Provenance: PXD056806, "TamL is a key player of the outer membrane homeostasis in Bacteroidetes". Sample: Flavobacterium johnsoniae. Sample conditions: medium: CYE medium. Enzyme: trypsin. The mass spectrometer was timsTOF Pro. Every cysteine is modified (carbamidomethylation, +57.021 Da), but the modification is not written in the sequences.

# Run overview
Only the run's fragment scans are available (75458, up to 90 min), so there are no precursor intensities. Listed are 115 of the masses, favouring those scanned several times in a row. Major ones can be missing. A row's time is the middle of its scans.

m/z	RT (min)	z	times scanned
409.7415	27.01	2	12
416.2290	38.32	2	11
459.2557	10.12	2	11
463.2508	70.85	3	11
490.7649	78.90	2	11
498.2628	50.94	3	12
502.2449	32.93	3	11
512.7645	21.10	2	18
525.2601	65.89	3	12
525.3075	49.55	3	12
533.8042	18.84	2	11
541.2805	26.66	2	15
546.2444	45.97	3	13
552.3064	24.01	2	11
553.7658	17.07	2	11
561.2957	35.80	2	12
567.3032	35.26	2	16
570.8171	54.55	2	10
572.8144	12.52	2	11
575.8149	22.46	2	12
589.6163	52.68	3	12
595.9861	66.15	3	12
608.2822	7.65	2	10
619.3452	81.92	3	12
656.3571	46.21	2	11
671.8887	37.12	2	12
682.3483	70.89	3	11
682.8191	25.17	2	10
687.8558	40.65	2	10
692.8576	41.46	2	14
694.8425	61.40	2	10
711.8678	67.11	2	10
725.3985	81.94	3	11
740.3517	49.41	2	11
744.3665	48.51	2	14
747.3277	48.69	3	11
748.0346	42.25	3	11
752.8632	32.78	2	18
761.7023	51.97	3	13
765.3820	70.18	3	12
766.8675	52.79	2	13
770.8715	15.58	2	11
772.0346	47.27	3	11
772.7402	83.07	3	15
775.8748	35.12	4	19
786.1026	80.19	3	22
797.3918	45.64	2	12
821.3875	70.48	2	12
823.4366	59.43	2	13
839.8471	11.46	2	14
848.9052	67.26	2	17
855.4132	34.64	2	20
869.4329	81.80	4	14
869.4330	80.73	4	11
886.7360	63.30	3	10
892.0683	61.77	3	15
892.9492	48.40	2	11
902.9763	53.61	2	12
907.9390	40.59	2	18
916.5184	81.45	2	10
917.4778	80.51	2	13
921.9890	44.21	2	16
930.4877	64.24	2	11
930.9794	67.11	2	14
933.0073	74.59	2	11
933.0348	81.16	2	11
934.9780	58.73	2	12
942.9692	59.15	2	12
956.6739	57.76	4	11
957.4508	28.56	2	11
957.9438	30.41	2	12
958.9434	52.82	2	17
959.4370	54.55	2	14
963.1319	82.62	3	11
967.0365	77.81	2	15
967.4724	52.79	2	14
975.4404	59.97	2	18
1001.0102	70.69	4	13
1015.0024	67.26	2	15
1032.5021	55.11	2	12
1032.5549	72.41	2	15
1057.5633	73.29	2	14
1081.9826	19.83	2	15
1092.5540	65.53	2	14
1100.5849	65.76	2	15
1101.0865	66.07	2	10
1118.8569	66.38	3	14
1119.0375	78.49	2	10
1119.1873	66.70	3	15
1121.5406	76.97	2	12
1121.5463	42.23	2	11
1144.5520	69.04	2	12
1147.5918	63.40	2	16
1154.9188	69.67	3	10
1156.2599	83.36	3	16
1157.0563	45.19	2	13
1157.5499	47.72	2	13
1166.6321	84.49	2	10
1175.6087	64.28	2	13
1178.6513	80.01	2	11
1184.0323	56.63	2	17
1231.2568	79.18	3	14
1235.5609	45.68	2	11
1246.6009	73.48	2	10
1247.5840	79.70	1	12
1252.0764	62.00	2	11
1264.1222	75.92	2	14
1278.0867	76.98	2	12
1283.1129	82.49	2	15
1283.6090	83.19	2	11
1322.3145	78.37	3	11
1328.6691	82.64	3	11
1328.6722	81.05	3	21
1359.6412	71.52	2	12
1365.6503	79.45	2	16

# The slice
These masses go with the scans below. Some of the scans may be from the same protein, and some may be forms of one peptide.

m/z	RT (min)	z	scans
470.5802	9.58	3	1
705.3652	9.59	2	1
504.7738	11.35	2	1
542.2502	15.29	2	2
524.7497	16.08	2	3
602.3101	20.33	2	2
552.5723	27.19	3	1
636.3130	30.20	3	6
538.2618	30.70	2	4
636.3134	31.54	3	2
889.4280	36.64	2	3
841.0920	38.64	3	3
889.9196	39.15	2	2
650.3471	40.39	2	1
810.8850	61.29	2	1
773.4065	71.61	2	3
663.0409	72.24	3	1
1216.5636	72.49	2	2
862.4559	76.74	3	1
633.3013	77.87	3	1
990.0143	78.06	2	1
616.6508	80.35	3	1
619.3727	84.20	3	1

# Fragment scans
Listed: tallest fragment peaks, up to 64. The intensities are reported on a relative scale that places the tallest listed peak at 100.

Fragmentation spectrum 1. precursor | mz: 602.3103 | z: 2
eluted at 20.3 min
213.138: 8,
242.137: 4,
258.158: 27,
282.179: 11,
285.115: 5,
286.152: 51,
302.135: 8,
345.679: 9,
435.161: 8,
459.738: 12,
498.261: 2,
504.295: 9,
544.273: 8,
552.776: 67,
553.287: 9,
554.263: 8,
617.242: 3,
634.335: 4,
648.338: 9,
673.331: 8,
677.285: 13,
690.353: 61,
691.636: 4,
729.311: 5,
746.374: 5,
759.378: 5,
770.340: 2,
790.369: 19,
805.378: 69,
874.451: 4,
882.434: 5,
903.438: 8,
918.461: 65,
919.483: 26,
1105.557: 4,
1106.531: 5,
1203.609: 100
Call: VWLDGENSRK, probability 0.99
From: Metallophosphoesterase (Fjoh_4929, A5FA43)
Peak annotations:
a2	258.16
b2	286.15
y6²⁺	345.68
y8²⁺	459.74
y4	504.30
y9²⁺	552.78
y6-NH3	673.33
y6	690.35
y7	805.38
y8	918.46
precursor	1203.61

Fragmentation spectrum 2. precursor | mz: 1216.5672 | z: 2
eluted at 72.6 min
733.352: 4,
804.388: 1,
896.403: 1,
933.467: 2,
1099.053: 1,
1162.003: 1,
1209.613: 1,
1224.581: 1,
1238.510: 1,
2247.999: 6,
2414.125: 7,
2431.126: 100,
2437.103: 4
Call: AILN(deam)NNYEFYQGASLGGDTDLR, probability 0.20; AILNN(deam)NYEFYQGASLGGDTDLR, probability 0.20; AILNNN(deam)YEFYQGASLGGDTDLR, probability 0.20
The peaks do not settle the modification site.
From: Metallophosphoesterase (Fjoh_4929, A5FA43), if the peptide is right
Peak annotations, taking the likeliest candidate:
y7	733.35
b7	804.39
y16²⁺	896.40
y9	933.47
y20	2248.00

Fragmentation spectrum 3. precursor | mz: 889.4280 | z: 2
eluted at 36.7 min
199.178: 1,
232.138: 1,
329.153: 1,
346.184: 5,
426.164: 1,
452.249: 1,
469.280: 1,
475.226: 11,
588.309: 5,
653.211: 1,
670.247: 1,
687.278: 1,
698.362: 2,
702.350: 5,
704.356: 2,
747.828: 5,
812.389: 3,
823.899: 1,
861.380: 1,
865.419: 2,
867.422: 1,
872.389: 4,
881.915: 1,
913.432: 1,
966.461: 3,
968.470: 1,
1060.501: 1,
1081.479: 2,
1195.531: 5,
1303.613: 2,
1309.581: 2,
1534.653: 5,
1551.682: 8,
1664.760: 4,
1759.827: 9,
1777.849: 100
Call: LIGGQNNDTYNIENGR, probability 0.99
From: Metallophosphoesterase (Fjoh_4929, A5FA43)
Peak annotations:
a2	199.18
y2	232.14
y3-NH3	329.15
y3	346.18
b5-NH3	452.25
b5	469.28
y4	475.23
y5	588.31
y6	702.35
y13²⁺	747.83
b8	812.39
y7	865.42
b9	913.43
y8	966.46
y9	1081.48
y10	1195.53
b12	1303.61
y11	1309.58
y14-NH3	1534.65
y14	1551.68
y15	1664.76
precursor	1777.85

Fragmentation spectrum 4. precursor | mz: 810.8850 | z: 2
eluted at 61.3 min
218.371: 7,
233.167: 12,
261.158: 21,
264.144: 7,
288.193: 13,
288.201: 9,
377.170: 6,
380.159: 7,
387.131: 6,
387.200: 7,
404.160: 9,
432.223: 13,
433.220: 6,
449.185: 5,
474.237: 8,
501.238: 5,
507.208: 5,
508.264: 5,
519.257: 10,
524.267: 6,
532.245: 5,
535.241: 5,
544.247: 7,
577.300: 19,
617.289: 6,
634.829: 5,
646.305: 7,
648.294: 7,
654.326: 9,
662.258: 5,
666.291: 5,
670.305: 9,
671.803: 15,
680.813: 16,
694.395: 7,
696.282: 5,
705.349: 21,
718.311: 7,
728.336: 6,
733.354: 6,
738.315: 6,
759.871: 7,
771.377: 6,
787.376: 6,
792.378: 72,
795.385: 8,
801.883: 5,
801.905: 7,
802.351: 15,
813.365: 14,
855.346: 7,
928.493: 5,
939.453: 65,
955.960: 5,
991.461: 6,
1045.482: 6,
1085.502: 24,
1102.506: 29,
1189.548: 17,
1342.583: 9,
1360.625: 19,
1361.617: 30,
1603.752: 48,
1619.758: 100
Call: FLGNSYFSQSSDLR, probability 0.99
From: Metallophosphoesterase (Fjoh_4929, A5FA43)
Peak annotations:
a2	233.17
b2	261.16
y2	288.20
b4	432.22
b5-H2O	501.24
b5	519.26
y5	577.30
y12-H2O²⁺	671.80
y12²⁺	680.81
y6	705.35
y13-H2O²⁺	728.34
y7	792.38
precursor-H2O²⁺	801.88
y8	939.45
y9-NH3	1085.50
y9	1102.51
y10	1189.55
y12-H2O	1342.58
y12	1360.63
y12 iso1	1361.62

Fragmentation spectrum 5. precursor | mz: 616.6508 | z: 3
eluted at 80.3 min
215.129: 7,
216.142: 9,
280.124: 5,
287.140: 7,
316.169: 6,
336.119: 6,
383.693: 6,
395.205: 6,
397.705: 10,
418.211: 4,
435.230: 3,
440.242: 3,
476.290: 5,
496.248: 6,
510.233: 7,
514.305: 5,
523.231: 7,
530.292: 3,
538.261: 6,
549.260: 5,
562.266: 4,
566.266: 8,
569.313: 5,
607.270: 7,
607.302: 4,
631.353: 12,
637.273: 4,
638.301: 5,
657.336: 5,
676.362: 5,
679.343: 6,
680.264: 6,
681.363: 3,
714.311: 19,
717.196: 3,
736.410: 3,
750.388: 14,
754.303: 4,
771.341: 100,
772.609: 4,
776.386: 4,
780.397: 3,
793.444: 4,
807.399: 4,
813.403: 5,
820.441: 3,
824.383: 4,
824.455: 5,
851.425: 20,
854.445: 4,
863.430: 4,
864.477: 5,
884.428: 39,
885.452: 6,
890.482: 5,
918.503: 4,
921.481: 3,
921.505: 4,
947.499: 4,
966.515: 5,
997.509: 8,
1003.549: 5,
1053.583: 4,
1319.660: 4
Call: TIAPFTYGILGGFDYGR, probability 0.99
From: Metallophosphoesterase (Fjoh_4929, A5FA43)
Peak annotations:
DYG internal	336.12
y3	395.21
y4	510.23
b5	530.29
b6	631.35
PFTYGI internal	679.34
y6	714.31
y7-NH3	754.30
y7	771.34
b7-H2O	776.39
b8	851.43
y8	884.43
y9	997.51

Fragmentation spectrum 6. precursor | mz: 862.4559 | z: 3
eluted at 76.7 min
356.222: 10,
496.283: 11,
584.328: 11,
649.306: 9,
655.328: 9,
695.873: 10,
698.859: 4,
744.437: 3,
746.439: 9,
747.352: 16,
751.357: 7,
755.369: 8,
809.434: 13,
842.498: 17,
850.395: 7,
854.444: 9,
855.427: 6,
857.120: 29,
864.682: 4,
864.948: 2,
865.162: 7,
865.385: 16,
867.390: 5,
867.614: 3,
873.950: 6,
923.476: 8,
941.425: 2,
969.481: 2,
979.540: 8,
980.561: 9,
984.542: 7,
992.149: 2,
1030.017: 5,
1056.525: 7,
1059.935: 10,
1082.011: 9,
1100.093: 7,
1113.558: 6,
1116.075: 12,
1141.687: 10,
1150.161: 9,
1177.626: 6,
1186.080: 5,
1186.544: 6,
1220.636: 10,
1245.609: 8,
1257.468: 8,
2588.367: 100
Call: ELLFDHVDILPENAHVPDGLLTK, probability 0.90
From: Glucosamine-6-phosphate deaminase (Fjoh_2381, A5FHB8)
Peak annotations:
b3	356.22
y13²⁺	695.87
b6	755.37
y8	842.50
b7	854.44
b8	969.48
y9	979.54
y18²⁺	984.54
b19²⁺	1056.53
b10-H2O	1177.63

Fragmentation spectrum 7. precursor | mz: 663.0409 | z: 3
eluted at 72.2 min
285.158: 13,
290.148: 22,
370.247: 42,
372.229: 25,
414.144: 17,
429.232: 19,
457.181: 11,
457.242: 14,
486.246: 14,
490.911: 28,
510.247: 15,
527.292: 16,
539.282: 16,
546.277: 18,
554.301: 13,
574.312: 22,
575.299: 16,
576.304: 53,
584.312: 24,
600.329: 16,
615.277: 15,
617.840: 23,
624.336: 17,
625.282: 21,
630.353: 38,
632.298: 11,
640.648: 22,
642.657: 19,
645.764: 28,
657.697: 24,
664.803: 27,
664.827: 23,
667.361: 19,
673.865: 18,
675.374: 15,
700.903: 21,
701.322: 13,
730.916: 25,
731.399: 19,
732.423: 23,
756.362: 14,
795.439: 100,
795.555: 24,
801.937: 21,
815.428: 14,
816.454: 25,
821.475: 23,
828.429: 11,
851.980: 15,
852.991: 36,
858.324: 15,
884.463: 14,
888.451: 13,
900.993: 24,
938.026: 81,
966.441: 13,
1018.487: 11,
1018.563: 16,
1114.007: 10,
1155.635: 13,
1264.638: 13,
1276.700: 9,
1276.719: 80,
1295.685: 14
Call: LGNIEALPTKEEVSIFVK, probability 0.90
From: Conserved protein/domain typically associated with flavoprotein oxygenase DIM6/NTAB family-like protein (Fjoh_1593, A5FJK1)
Peak annotations:
b3	285.16
EVSI internal	429.23
b5-NH3	510.25
b5	527.29
y11-NH3²⁺	630.35
y13²⁺	730.92
y14²⁺	795.44
y7	821.48
y15²⁺	851.98
y11	1276.72
b12	1295.69

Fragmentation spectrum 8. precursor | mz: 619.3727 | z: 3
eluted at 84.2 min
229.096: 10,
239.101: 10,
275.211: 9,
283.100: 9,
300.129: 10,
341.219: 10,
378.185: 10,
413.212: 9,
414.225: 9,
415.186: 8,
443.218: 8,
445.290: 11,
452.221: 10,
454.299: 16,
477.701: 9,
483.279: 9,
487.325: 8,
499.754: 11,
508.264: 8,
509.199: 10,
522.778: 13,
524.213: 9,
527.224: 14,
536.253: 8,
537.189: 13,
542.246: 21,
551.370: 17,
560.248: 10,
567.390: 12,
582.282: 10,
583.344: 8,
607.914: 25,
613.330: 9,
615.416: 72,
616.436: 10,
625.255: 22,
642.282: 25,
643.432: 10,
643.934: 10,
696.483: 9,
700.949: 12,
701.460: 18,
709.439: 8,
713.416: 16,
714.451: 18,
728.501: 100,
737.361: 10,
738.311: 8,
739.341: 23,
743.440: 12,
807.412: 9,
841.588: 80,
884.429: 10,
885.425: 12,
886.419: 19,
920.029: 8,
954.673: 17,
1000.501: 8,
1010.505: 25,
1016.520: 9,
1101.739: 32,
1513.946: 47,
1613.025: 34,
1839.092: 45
Call: QDVNNALFLIIGGLIKK, probability 0.99
From: D-alanyl-lipoteichoic acid acyltransferase DltB, MBOAT superfamily (SAMN05444388_103229, A0A1M5KVK8)
Peak annotations:
y2	275.21
NNA internal	300.13
IIGG internal	341.22
NNAL internal	413.21
LFLI internal	487.33
y10²⁺	551.37
y11²⁺	607.91
y6	615.42
b6-NH3	625.26
b6	642.28
y12²⁺	643.43
y12²⁺ iso1	643.93
y7	728.50
b7-H2O	737.36
y8	841.59
b8-H2O	884.43
y9	954.67
y10	1101.74
y14	1513.95
y15	1613.03

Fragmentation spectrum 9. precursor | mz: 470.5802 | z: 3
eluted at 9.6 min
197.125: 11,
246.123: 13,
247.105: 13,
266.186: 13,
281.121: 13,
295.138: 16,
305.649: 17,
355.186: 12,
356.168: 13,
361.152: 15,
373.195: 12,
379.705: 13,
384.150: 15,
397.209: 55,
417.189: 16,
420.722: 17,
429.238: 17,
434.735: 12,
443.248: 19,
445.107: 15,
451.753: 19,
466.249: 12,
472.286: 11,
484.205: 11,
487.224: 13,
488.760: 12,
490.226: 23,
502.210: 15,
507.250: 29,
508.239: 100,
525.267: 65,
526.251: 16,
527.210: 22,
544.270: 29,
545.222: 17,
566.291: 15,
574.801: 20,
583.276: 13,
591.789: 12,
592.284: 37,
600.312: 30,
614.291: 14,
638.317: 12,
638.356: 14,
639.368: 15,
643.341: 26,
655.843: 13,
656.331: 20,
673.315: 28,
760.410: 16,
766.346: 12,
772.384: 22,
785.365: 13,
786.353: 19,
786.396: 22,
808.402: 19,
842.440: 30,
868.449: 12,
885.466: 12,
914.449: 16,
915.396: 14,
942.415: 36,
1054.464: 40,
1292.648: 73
Call: VKKDGDELQYSK, probability 0.99
From: Metallophosphoesterase (Fjoh_4929, A5FA43)
Peak annotations:
y3	397.21
y4-H2O	507.25
y4-NH3	508.24
y4	525.27
y10-NH3²⁺	583.28
y10²⁺	591.79
y5	638.36
b6	643.34
b7	772.38
b8-NH3	868.45
b8	885.47
y9	1054.46
y11-H2O	1292.65

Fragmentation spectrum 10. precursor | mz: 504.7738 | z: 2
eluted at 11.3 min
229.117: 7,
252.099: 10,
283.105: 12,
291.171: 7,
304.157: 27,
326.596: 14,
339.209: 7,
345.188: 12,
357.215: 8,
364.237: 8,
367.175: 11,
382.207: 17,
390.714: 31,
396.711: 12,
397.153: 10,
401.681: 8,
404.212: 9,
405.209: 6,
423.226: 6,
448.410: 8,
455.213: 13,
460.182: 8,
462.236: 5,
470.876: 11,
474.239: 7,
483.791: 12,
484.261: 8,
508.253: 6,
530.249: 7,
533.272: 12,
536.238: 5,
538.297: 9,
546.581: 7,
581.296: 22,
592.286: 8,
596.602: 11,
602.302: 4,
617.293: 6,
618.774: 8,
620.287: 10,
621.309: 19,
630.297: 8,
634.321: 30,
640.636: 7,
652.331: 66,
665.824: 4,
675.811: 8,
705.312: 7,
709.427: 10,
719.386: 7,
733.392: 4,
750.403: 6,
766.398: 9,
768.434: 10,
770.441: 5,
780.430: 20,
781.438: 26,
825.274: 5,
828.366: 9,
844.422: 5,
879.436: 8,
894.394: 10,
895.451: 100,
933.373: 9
Call: IDKATGFEK, probability 0.99
From: Glucosamine-6-phosphate deaminase (Fjoh_2381, A5FHB8)
Peak annotations:
b2	229.12
b3-H2O	339.21
b3	357.22
y7-NH3²⁺	382.21
y7²⁺	390.71
y3-H2O	405.21
y3	423.23
y4-H2O	462.24
y5	581.30
y6-H2O	634.32
y6	652.33
b7	733.39
y7	780.43
b8-H2O	844.42
y8	895.45

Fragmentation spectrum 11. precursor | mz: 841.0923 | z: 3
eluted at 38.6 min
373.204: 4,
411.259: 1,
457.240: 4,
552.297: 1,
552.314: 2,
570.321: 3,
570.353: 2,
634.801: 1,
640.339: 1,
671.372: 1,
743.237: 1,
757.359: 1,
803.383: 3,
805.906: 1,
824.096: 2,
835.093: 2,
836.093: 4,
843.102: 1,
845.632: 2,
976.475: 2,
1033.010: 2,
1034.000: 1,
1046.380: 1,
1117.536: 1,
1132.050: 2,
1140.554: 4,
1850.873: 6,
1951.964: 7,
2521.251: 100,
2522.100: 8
Call: LQNTITGWPGGKPNAEDANRPER, probability 0.90
From: Glucosamine-6-phosphate deaminase (Fjoh_2381, A5FHB8)
Peak annotations:
b4	457.24
b5-H2O	552.31
b5	570.32
y11²⁺	634.80
b6	671.37
precursor-H2O³⁺	835.09
y18²⁺	976.48
y19²⁺	1033.01
y21-NH3²⁺	1132.05
y21²⁺	1140.55
b18	1850.87
y18	1951.96
precursor	2521.25

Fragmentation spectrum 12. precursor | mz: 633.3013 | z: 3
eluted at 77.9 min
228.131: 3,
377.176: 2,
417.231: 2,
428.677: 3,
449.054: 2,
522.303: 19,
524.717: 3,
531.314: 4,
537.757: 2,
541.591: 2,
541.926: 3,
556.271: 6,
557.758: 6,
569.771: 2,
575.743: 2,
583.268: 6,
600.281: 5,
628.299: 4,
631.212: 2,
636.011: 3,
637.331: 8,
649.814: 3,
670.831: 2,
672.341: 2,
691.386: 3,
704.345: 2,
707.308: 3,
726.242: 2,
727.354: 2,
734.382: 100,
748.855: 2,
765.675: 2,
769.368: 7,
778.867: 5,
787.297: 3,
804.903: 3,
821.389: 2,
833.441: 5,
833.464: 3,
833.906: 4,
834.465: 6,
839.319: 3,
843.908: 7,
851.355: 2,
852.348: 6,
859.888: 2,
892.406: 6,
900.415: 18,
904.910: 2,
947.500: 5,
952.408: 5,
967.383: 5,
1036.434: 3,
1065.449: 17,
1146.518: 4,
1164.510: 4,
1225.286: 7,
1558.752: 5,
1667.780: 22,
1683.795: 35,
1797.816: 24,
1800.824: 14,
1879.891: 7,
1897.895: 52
Call: unknown

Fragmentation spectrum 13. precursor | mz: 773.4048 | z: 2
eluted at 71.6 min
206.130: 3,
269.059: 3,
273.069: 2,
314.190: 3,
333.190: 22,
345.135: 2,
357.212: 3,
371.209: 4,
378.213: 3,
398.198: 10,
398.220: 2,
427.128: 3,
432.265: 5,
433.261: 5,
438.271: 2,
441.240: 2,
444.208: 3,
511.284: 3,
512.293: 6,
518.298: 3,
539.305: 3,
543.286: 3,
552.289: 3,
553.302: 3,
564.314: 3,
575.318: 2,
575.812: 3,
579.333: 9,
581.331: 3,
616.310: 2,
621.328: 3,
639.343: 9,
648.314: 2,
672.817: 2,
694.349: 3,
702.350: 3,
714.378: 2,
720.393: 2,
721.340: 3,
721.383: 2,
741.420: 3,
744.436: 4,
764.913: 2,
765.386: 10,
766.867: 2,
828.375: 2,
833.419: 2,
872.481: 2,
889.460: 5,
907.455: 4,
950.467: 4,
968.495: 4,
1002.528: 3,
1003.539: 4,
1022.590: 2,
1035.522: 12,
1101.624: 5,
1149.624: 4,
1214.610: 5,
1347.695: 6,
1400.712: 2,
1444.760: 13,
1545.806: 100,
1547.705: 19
Call: TPAQLQVNDFVWK, probability 0.99
From: Peptidase S41, subfamily S41A unassigned peptidases (Fjoh_0093, A5FNT1)
Peak annotations:
y2	333.19
b4	398.20
y3	432.27
AQLQ internal	441.24
b5	511.28
y4	579.33
b6-H2O	621.33
b6	639.34
y5	694.35
y12-NH3²⁺	714.38
b7-H2O	720.39
b7-NH3	721.38
y7-H2O	889.46
y7	907.46
b9-NH3	950.47
y8	1035.52
y11	1347.70
y12	1444.76
precursor	1545.81

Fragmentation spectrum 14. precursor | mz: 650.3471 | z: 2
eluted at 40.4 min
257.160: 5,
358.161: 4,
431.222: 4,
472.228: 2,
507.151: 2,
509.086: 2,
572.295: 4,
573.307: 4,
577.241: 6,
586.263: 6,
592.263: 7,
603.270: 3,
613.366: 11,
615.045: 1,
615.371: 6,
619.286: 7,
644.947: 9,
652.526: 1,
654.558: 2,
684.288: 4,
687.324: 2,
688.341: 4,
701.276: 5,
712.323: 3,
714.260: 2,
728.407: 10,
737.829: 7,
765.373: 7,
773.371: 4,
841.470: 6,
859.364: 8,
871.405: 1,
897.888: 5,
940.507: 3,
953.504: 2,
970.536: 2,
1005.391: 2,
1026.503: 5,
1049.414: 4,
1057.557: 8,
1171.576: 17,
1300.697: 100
Call: KNSEIDIPEVR, probability 0.99
From: Glucosamine-6-phosphate deaminase (Fjoh_2381, A5FHB8)
Peak annotations:
y2-NH3	257.16
EID internal	358.16
b5	572.30
y5	613.37
b6	687.32
y6	728.41
y7	841.47
y8-NH3	953.50
y8	970.54
b9	1026.50
y9	1057.56
y10	1171.58

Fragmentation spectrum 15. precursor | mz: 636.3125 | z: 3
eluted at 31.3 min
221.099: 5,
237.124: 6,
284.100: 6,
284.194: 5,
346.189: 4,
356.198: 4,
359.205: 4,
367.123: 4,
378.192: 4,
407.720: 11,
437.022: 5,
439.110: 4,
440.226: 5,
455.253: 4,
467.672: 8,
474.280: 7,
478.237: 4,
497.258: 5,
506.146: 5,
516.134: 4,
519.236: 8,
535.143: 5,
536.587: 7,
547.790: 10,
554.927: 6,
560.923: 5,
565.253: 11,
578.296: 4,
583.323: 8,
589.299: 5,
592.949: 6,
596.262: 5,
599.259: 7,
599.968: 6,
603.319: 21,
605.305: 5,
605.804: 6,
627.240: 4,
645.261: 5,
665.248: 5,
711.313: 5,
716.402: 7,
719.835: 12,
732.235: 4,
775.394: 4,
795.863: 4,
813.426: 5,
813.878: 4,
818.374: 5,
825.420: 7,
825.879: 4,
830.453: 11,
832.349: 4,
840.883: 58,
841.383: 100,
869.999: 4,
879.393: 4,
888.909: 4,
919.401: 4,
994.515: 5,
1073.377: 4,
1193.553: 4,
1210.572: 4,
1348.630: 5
Call: LIGGQNN(deam)DTYNIENGRK, probability 0.75; LIGGQN(deam)NDTYNIENGRK, probability 0.15
The peaks do not settle the modification site.
From: Metallophosphoesterase (Fjoh_4929, A5FA43)
Peak annotations, taking the likeliest candidate:
b3	284.19
y4	474.28
y8²⁺	497.26
y9²⁺	547.79
y15³⁺	560.92
b6	583.32
y5	603.32
y10²⁺	605.31
y10²⁺ iso1	605.80
y12-NH3²⁺	711.31
y6	716.40
y12²⁺	719.84
y7-NH3	813.43
y7	830.45
y15²⁺	840.88
y15²⁺ iso1	841.38
y16-NH3²⁺	888.91

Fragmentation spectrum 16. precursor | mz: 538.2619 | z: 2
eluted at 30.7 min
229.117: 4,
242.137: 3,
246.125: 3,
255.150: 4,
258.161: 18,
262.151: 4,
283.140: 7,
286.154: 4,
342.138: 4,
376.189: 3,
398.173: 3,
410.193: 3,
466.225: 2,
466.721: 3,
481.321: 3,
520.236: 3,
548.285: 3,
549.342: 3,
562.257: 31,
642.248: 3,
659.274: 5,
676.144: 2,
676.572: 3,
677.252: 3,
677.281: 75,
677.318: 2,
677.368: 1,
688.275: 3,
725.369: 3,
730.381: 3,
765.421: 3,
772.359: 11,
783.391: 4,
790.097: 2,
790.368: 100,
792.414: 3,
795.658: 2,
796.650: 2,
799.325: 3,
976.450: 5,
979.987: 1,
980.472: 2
Against scan 1, this peptide measures about 128.10 Da lighter. Recurring here: that scan's b2. Shifted by that mass: scan 1's y4 to 376.19 (y3 here), y6 to 562.26 (y5 here), y7 to 677.28 (y6 here), y8 to 790.37 (y7 here).
Call: VWLDGENSR, probability 0.99
From: Metallophosphoesterase (Fjoh_4929, A5FA43)
Peak annotations:
LD internal	229.12
a2	258.16
y2	262.15
b2	286.15
y3	376.19
y5	562.26
y6-H2O	659.27
y6	677.28
y7-H2O	772.36
y7	790.37
y8	976.45

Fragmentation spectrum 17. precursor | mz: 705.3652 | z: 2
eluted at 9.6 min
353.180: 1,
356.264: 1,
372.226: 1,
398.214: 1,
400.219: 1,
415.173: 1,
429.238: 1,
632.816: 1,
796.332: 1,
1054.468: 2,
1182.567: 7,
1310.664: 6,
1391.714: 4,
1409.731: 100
Call: VKKDGDELQYSK, probability 0.90
From: Metallophosphoesterase (Fjoh_4929, A5FA43)
Peak annotations:
b3	356.26
y9	1054.47
y10	1182.57
y11	1310.66
precursor	1409.73

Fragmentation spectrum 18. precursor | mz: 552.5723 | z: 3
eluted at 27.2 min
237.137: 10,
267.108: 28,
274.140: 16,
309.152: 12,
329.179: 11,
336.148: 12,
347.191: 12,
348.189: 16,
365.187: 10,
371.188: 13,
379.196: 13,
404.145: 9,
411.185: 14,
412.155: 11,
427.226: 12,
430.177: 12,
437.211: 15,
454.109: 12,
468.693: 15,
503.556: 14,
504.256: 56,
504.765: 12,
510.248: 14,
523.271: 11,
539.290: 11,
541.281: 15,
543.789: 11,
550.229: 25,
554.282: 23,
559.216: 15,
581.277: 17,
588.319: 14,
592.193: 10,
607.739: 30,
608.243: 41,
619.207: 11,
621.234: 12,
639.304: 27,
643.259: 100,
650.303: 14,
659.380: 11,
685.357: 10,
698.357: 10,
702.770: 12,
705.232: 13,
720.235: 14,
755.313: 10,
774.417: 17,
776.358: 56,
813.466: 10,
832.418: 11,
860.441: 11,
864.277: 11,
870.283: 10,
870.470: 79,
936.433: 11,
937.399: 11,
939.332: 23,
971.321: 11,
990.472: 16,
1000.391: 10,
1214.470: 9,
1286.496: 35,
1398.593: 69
Call: EQIADYCHEYEAK, probability 0.99
From: Glucosamine-6-phosphate deaminase (Fjoh_2381, A5FHB8)
Peak annotations:
y3-H2O	329.18
y3	347.19
b3	371.19
y7²⁺	468.69
y4	510.25
y8²⁺	550.23
HEYE internal	559.22
y9²⁺	607.74
y9²⁺ iso1	608.24
y5	639.30
y10²⁺	643.26
b12²⁺	755.31
y6	776.36
b8-NH3	1000.39
y9	1214.47
y11	1398.59

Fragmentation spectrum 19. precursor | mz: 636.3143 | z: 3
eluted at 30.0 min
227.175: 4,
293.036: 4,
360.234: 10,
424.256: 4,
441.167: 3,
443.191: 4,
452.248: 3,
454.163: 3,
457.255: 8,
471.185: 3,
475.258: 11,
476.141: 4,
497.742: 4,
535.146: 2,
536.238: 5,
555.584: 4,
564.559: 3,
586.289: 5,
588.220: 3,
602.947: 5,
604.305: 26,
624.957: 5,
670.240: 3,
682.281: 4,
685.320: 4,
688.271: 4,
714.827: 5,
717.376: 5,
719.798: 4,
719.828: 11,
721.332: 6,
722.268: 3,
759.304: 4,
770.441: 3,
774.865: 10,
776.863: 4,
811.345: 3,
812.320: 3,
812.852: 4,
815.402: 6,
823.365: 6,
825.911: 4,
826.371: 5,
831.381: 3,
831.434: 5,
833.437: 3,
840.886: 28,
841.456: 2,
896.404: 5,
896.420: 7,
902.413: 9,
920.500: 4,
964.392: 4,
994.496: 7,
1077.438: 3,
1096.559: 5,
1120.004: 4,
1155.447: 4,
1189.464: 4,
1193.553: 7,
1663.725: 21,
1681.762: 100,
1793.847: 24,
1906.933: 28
Relative to scan 3, the neutral mass is about 129.08 Da heavier. Moved by the same mass: that scan's y3 to 475.26 (y4 here), y4 to 604.31 (y5 here), y5 to 717.38 (y6 here), y6 to 831.43 (y7 here), y7 to 994.50 (y8 here).
Call: LIGGQNNDTYNIEN(deam)GRK, probability 0.98
From: Metallophosphoesterase (Fjoh_4929, A5FA43)
Peak annotations:
b2	227.18
y3	360.23
b5-NH3	452.25
y4	475.26
y8²⁺	497.74
y5-H2O	586.29
y5	604.31
y6	717.38
y12²⁺	719.83
y13-H2O²⁺	774.87
y7	831.43
y15²⁺	840.89
b9-NH3	896.40
y8	994.50
y10-NH3	1193.55
y15-NH3	1663.73
y16	1793.85
precursor	1906.93

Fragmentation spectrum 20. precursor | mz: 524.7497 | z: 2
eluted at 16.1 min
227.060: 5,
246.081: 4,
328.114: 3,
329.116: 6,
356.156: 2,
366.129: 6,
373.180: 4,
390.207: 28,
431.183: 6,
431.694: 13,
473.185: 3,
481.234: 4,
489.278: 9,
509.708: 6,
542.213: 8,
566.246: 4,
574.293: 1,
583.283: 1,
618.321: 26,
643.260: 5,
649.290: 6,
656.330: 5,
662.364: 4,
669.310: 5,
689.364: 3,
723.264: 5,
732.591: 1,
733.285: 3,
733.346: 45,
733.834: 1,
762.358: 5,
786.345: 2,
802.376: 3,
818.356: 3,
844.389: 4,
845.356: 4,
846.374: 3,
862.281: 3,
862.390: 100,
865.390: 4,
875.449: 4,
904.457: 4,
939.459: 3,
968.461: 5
Call: SVEDEVTNR, probability 0.99
From: Glucosamine-6-phosphate deaminase (Fjoh_2381, A5FHB8)
Peak annotations:
y3-NH3	373.18
y3	390.21
b4	431.18
y7²⁺	431.69
VEDE internal	473.19
y8²⁺	481.23
y4	489.28
b5-H2O	542.21
y5	618.32
y6	733.35
y7-H2O	844.39
y7-NH3	845.36
y7	862.39

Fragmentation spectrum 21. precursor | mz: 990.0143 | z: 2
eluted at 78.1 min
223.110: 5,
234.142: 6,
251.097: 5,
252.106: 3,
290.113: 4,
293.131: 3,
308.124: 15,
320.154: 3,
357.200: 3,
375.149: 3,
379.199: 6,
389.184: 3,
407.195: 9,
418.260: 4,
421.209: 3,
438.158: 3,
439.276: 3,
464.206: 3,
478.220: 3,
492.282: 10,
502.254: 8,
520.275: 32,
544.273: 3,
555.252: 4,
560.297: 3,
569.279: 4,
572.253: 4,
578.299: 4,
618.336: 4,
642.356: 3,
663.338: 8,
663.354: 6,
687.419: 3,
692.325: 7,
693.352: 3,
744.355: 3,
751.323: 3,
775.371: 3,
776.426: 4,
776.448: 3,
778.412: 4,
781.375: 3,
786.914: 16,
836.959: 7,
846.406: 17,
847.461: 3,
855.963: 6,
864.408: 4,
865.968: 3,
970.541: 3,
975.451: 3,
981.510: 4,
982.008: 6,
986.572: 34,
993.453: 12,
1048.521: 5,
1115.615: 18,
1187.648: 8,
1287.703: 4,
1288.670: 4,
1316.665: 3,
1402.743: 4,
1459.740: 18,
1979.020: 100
Call: SYGVLGDTAEPLLNMAISK, probability 0.99
From: Peptidase S41, subfamily S41A unassigned peptidases (Fjoh_0093, A5FNT1)
Peak annotations:
a2	223.11
y2	234.14
b3-H2O	290.11
b3	308.12
a4	379.20
b4-H2O	389.18
b4	407.20
y4	418.26
a5	492.28
b5	520.28
y6	663.35
b7	692.33
y13-NH3²⁺	693.35
b8-H2O	775.37
y7	776.43
y15-NH3²⁺	778.41
y15²⁺	786.91
b9-H2O	846.41
y17-H2O²⁺	855.96
b9	864.41
b10-H2O	975.45
precursor-NH3²⁺	981.51
precursor-NH3²⁺ iso1	982.01
y9	986.57
b10	993.45
y10	1115.62
y12	1287.70
a13	1288.67
b13	1316.67
y13	1402.74
y14	1459.74
precursor	1979.02

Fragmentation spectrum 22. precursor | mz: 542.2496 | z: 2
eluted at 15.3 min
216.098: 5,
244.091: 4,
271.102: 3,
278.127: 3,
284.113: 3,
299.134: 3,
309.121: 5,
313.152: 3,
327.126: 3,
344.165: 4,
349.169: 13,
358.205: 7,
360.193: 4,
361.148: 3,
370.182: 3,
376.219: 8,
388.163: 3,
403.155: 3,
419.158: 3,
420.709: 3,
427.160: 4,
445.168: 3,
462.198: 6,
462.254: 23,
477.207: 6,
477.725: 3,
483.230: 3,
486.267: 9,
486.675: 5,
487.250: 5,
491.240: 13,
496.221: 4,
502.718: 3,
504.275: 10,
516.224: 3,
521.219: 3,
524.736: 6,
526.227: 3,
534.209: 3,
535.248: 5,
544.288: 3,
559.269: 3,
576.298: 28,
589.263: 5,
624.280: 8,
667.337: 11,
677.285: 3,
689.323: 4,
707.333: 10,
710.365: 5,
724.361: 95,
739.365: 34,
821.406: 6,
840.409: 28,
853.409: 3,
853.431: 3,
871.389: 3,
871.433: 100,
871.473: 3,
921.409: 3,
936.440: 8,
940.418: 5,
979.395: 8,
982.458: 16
Call: ENTYNLDSK, probability 0.99
From: Metallophosphoesterase (Fjoh_4929, A5FA43)
Peak annotations:
a2	216.10
b2	244.09
b3-H2O	327.13
y3	349.17
y6²⁺	370.18
y7²⁺	420.71
y4	462.25
y8²⁺	477.73
y5-NH3	559.27
y5	576.30
y6	739.37
y7	840.41
y8-H2O	936.44

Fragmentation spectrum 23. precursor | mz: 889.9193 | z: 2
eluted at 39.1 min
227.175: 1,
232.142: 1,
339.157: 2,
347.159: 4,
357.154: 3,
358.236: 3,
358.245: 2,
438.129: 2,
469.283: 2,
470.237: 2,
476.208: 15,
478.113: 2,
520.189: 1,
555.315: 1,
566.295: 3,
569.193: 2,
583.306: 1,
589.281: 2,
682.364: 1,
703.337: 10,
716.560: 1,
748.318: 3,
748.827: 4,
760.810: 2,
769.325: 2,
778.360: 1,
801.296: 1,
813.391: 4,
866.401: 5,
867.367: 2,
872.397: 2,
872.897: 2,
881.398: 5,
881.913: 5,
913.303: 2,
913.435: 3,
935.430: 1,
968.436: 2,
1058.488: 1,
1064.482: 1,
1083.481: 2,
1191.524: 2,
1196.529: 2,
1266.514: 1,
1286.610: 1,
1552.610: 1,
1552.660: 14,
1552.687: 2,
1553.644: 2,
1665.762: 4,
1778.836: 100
Compared with scan 3, the neutral mass is about 0.98 Da heavier. Recurring here: that scan's b5, b9 and y2. Moved by the same mass, divided by the ion's charge: that scan's y4 to 476.21, y6 to 703.34, y7 to 866.40, y10 to 1196.53, y13²⁺ to 748.32.
Call: LIGGQNNDTYNIEN(deam)GR, probability 0.95
From: Metallophosphoesterase (Fjoh_4929, A5FA43)
Peak annotations:
b2	227.18
y2	232.14
QNN internal	357.15
b5	469.28
y4	476.21
b6-NH3	566.30
y6	703.34
y13²⁺	748.32
y7	866.40
precursor-NH3²⁺	881.40
b9	913.44
b10-H2O	1058.49
y9-H2O	1064.48
y10	1196.53
b12-NH3	1286.61
y14	1552.66
y15	1665.76
precursor	1778.84

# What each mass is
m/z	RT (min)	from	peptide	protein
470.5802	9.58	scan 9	VKKDGDELQYSK	Metallophosphoesterase (A5FA43)
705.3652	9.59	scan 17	VKKDGDELQYSK	Metallophosphoesterase (A5FA43)
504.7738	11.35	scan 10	IDKATGFEK	Glucosamine-6-phosphate deaminase (A5FHB8)
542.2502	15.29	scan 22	ENTYNLDSK	Metallophosphoesterase (A5FA43)
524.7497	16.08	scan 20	SVEDEVTNR	Glucosamine-6-phosphate deaminase (A5FHB8)
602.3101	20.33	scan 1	VWLDGENSRK	Metallophosphoesterase (A5FA43)
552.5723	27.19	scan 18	EQIADYCHEYEAK	Glucosamine-6-phosphate deaminase (A5FHB8)
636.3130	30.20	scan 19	LIGGQNNDTYNIEN(deam)GRK	Metallophosphoesterase (A5FA43)
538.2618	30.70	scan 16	VWLDGENSR	Metallophosphoesterase (A5FA43)
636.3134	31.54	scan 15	LIGGQNN(deam)DTYNIENGRK (site uncertain)	Metallophosphoesterase (A5FA43)
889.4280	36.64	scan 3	LIGGQNNDTYNIENGR	Metallophosphoesterase (A5FA43)
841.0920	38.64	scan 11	LQNTITGWPGGKPNAEDANRPER	Glucosamine-6-phosphate deaminase (A5FHB8)
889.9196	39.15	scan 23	LIGGQNNDTYNIEN(deam)GR	Metallophosphoesterase (A5FA43)
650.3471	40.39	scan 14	KNSEIDIPEVR	Glucosamine-6-phosphate deaminase (A5FHB8)
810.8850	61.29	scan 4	FLGNSYFSQSSDLR	Metallophosphoesterase (A5FA43)
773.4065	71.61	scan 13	TPAQLQVNDFVWK	Peptidase S41, subfamily S41A unassigned peptidases (A5FNT1)
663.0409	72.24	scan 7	LGNIEALPTKEEVSIFVK	Conserved protein/domain typically associated with flavoprotein oxygenase DIM6/NTAB family-like protein (A5FJK1)
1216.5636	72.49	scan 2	AILN(deam)NNYEFYQGASLGGDTDLR (only a guess)	Metallophosphoesterase (A5FA43), if the peptide is right
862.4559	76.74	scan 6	ELLFDHVDILPENAHVPDGLLTK	Glucosamine-6-phosphate deaminase (A5FHB8)
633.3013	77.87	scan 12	unassigned	-
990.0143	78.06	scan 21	SYGVLGDTAEPLLNMAISK	Peptidase S41, subfamily S41A unassigned peptidases (A5FNT1)
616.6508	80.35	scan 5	TIAPFTYGILGGFDYGR	Metallophosphoesterase (A5FA43)
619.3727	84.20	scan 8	QDVNNALFLIIGGLIKK	D-alanyl-lipoteichoic acid acyltransferase DltB, MBOAT superfamily (A0A1M5KVK8)

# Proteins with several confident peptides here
- Scans 1, 3, 4, 5, 9, 15, 16, 17, 19, 22 and 23: 8 peptides of Metallophosphoesterase (Fjoh_4929, A5FA43). These scans cover residues 795-806, 841-857, 867-875, 1154-1167 and 1176-1202 of its 1243 residues. Scan 2 may belong here too.
- Scans 6, 10, 11, 14, 18 and 20: 6 peptides of Glucosamine-6-phosphate deaminase (Fjoh_2381, A5FHB8). These scans cover residues 6-14, 108-143, 233-241, 333-355 and 444-454 of its 642 residues.
- Scans 13 and 21: 2 peptides of Peptidase S41, subfamily S41A unassigned peptidases (Fjoh_0093, A5FNT1). These scans cover residues 29-41 and 425-443 of its 490 residues.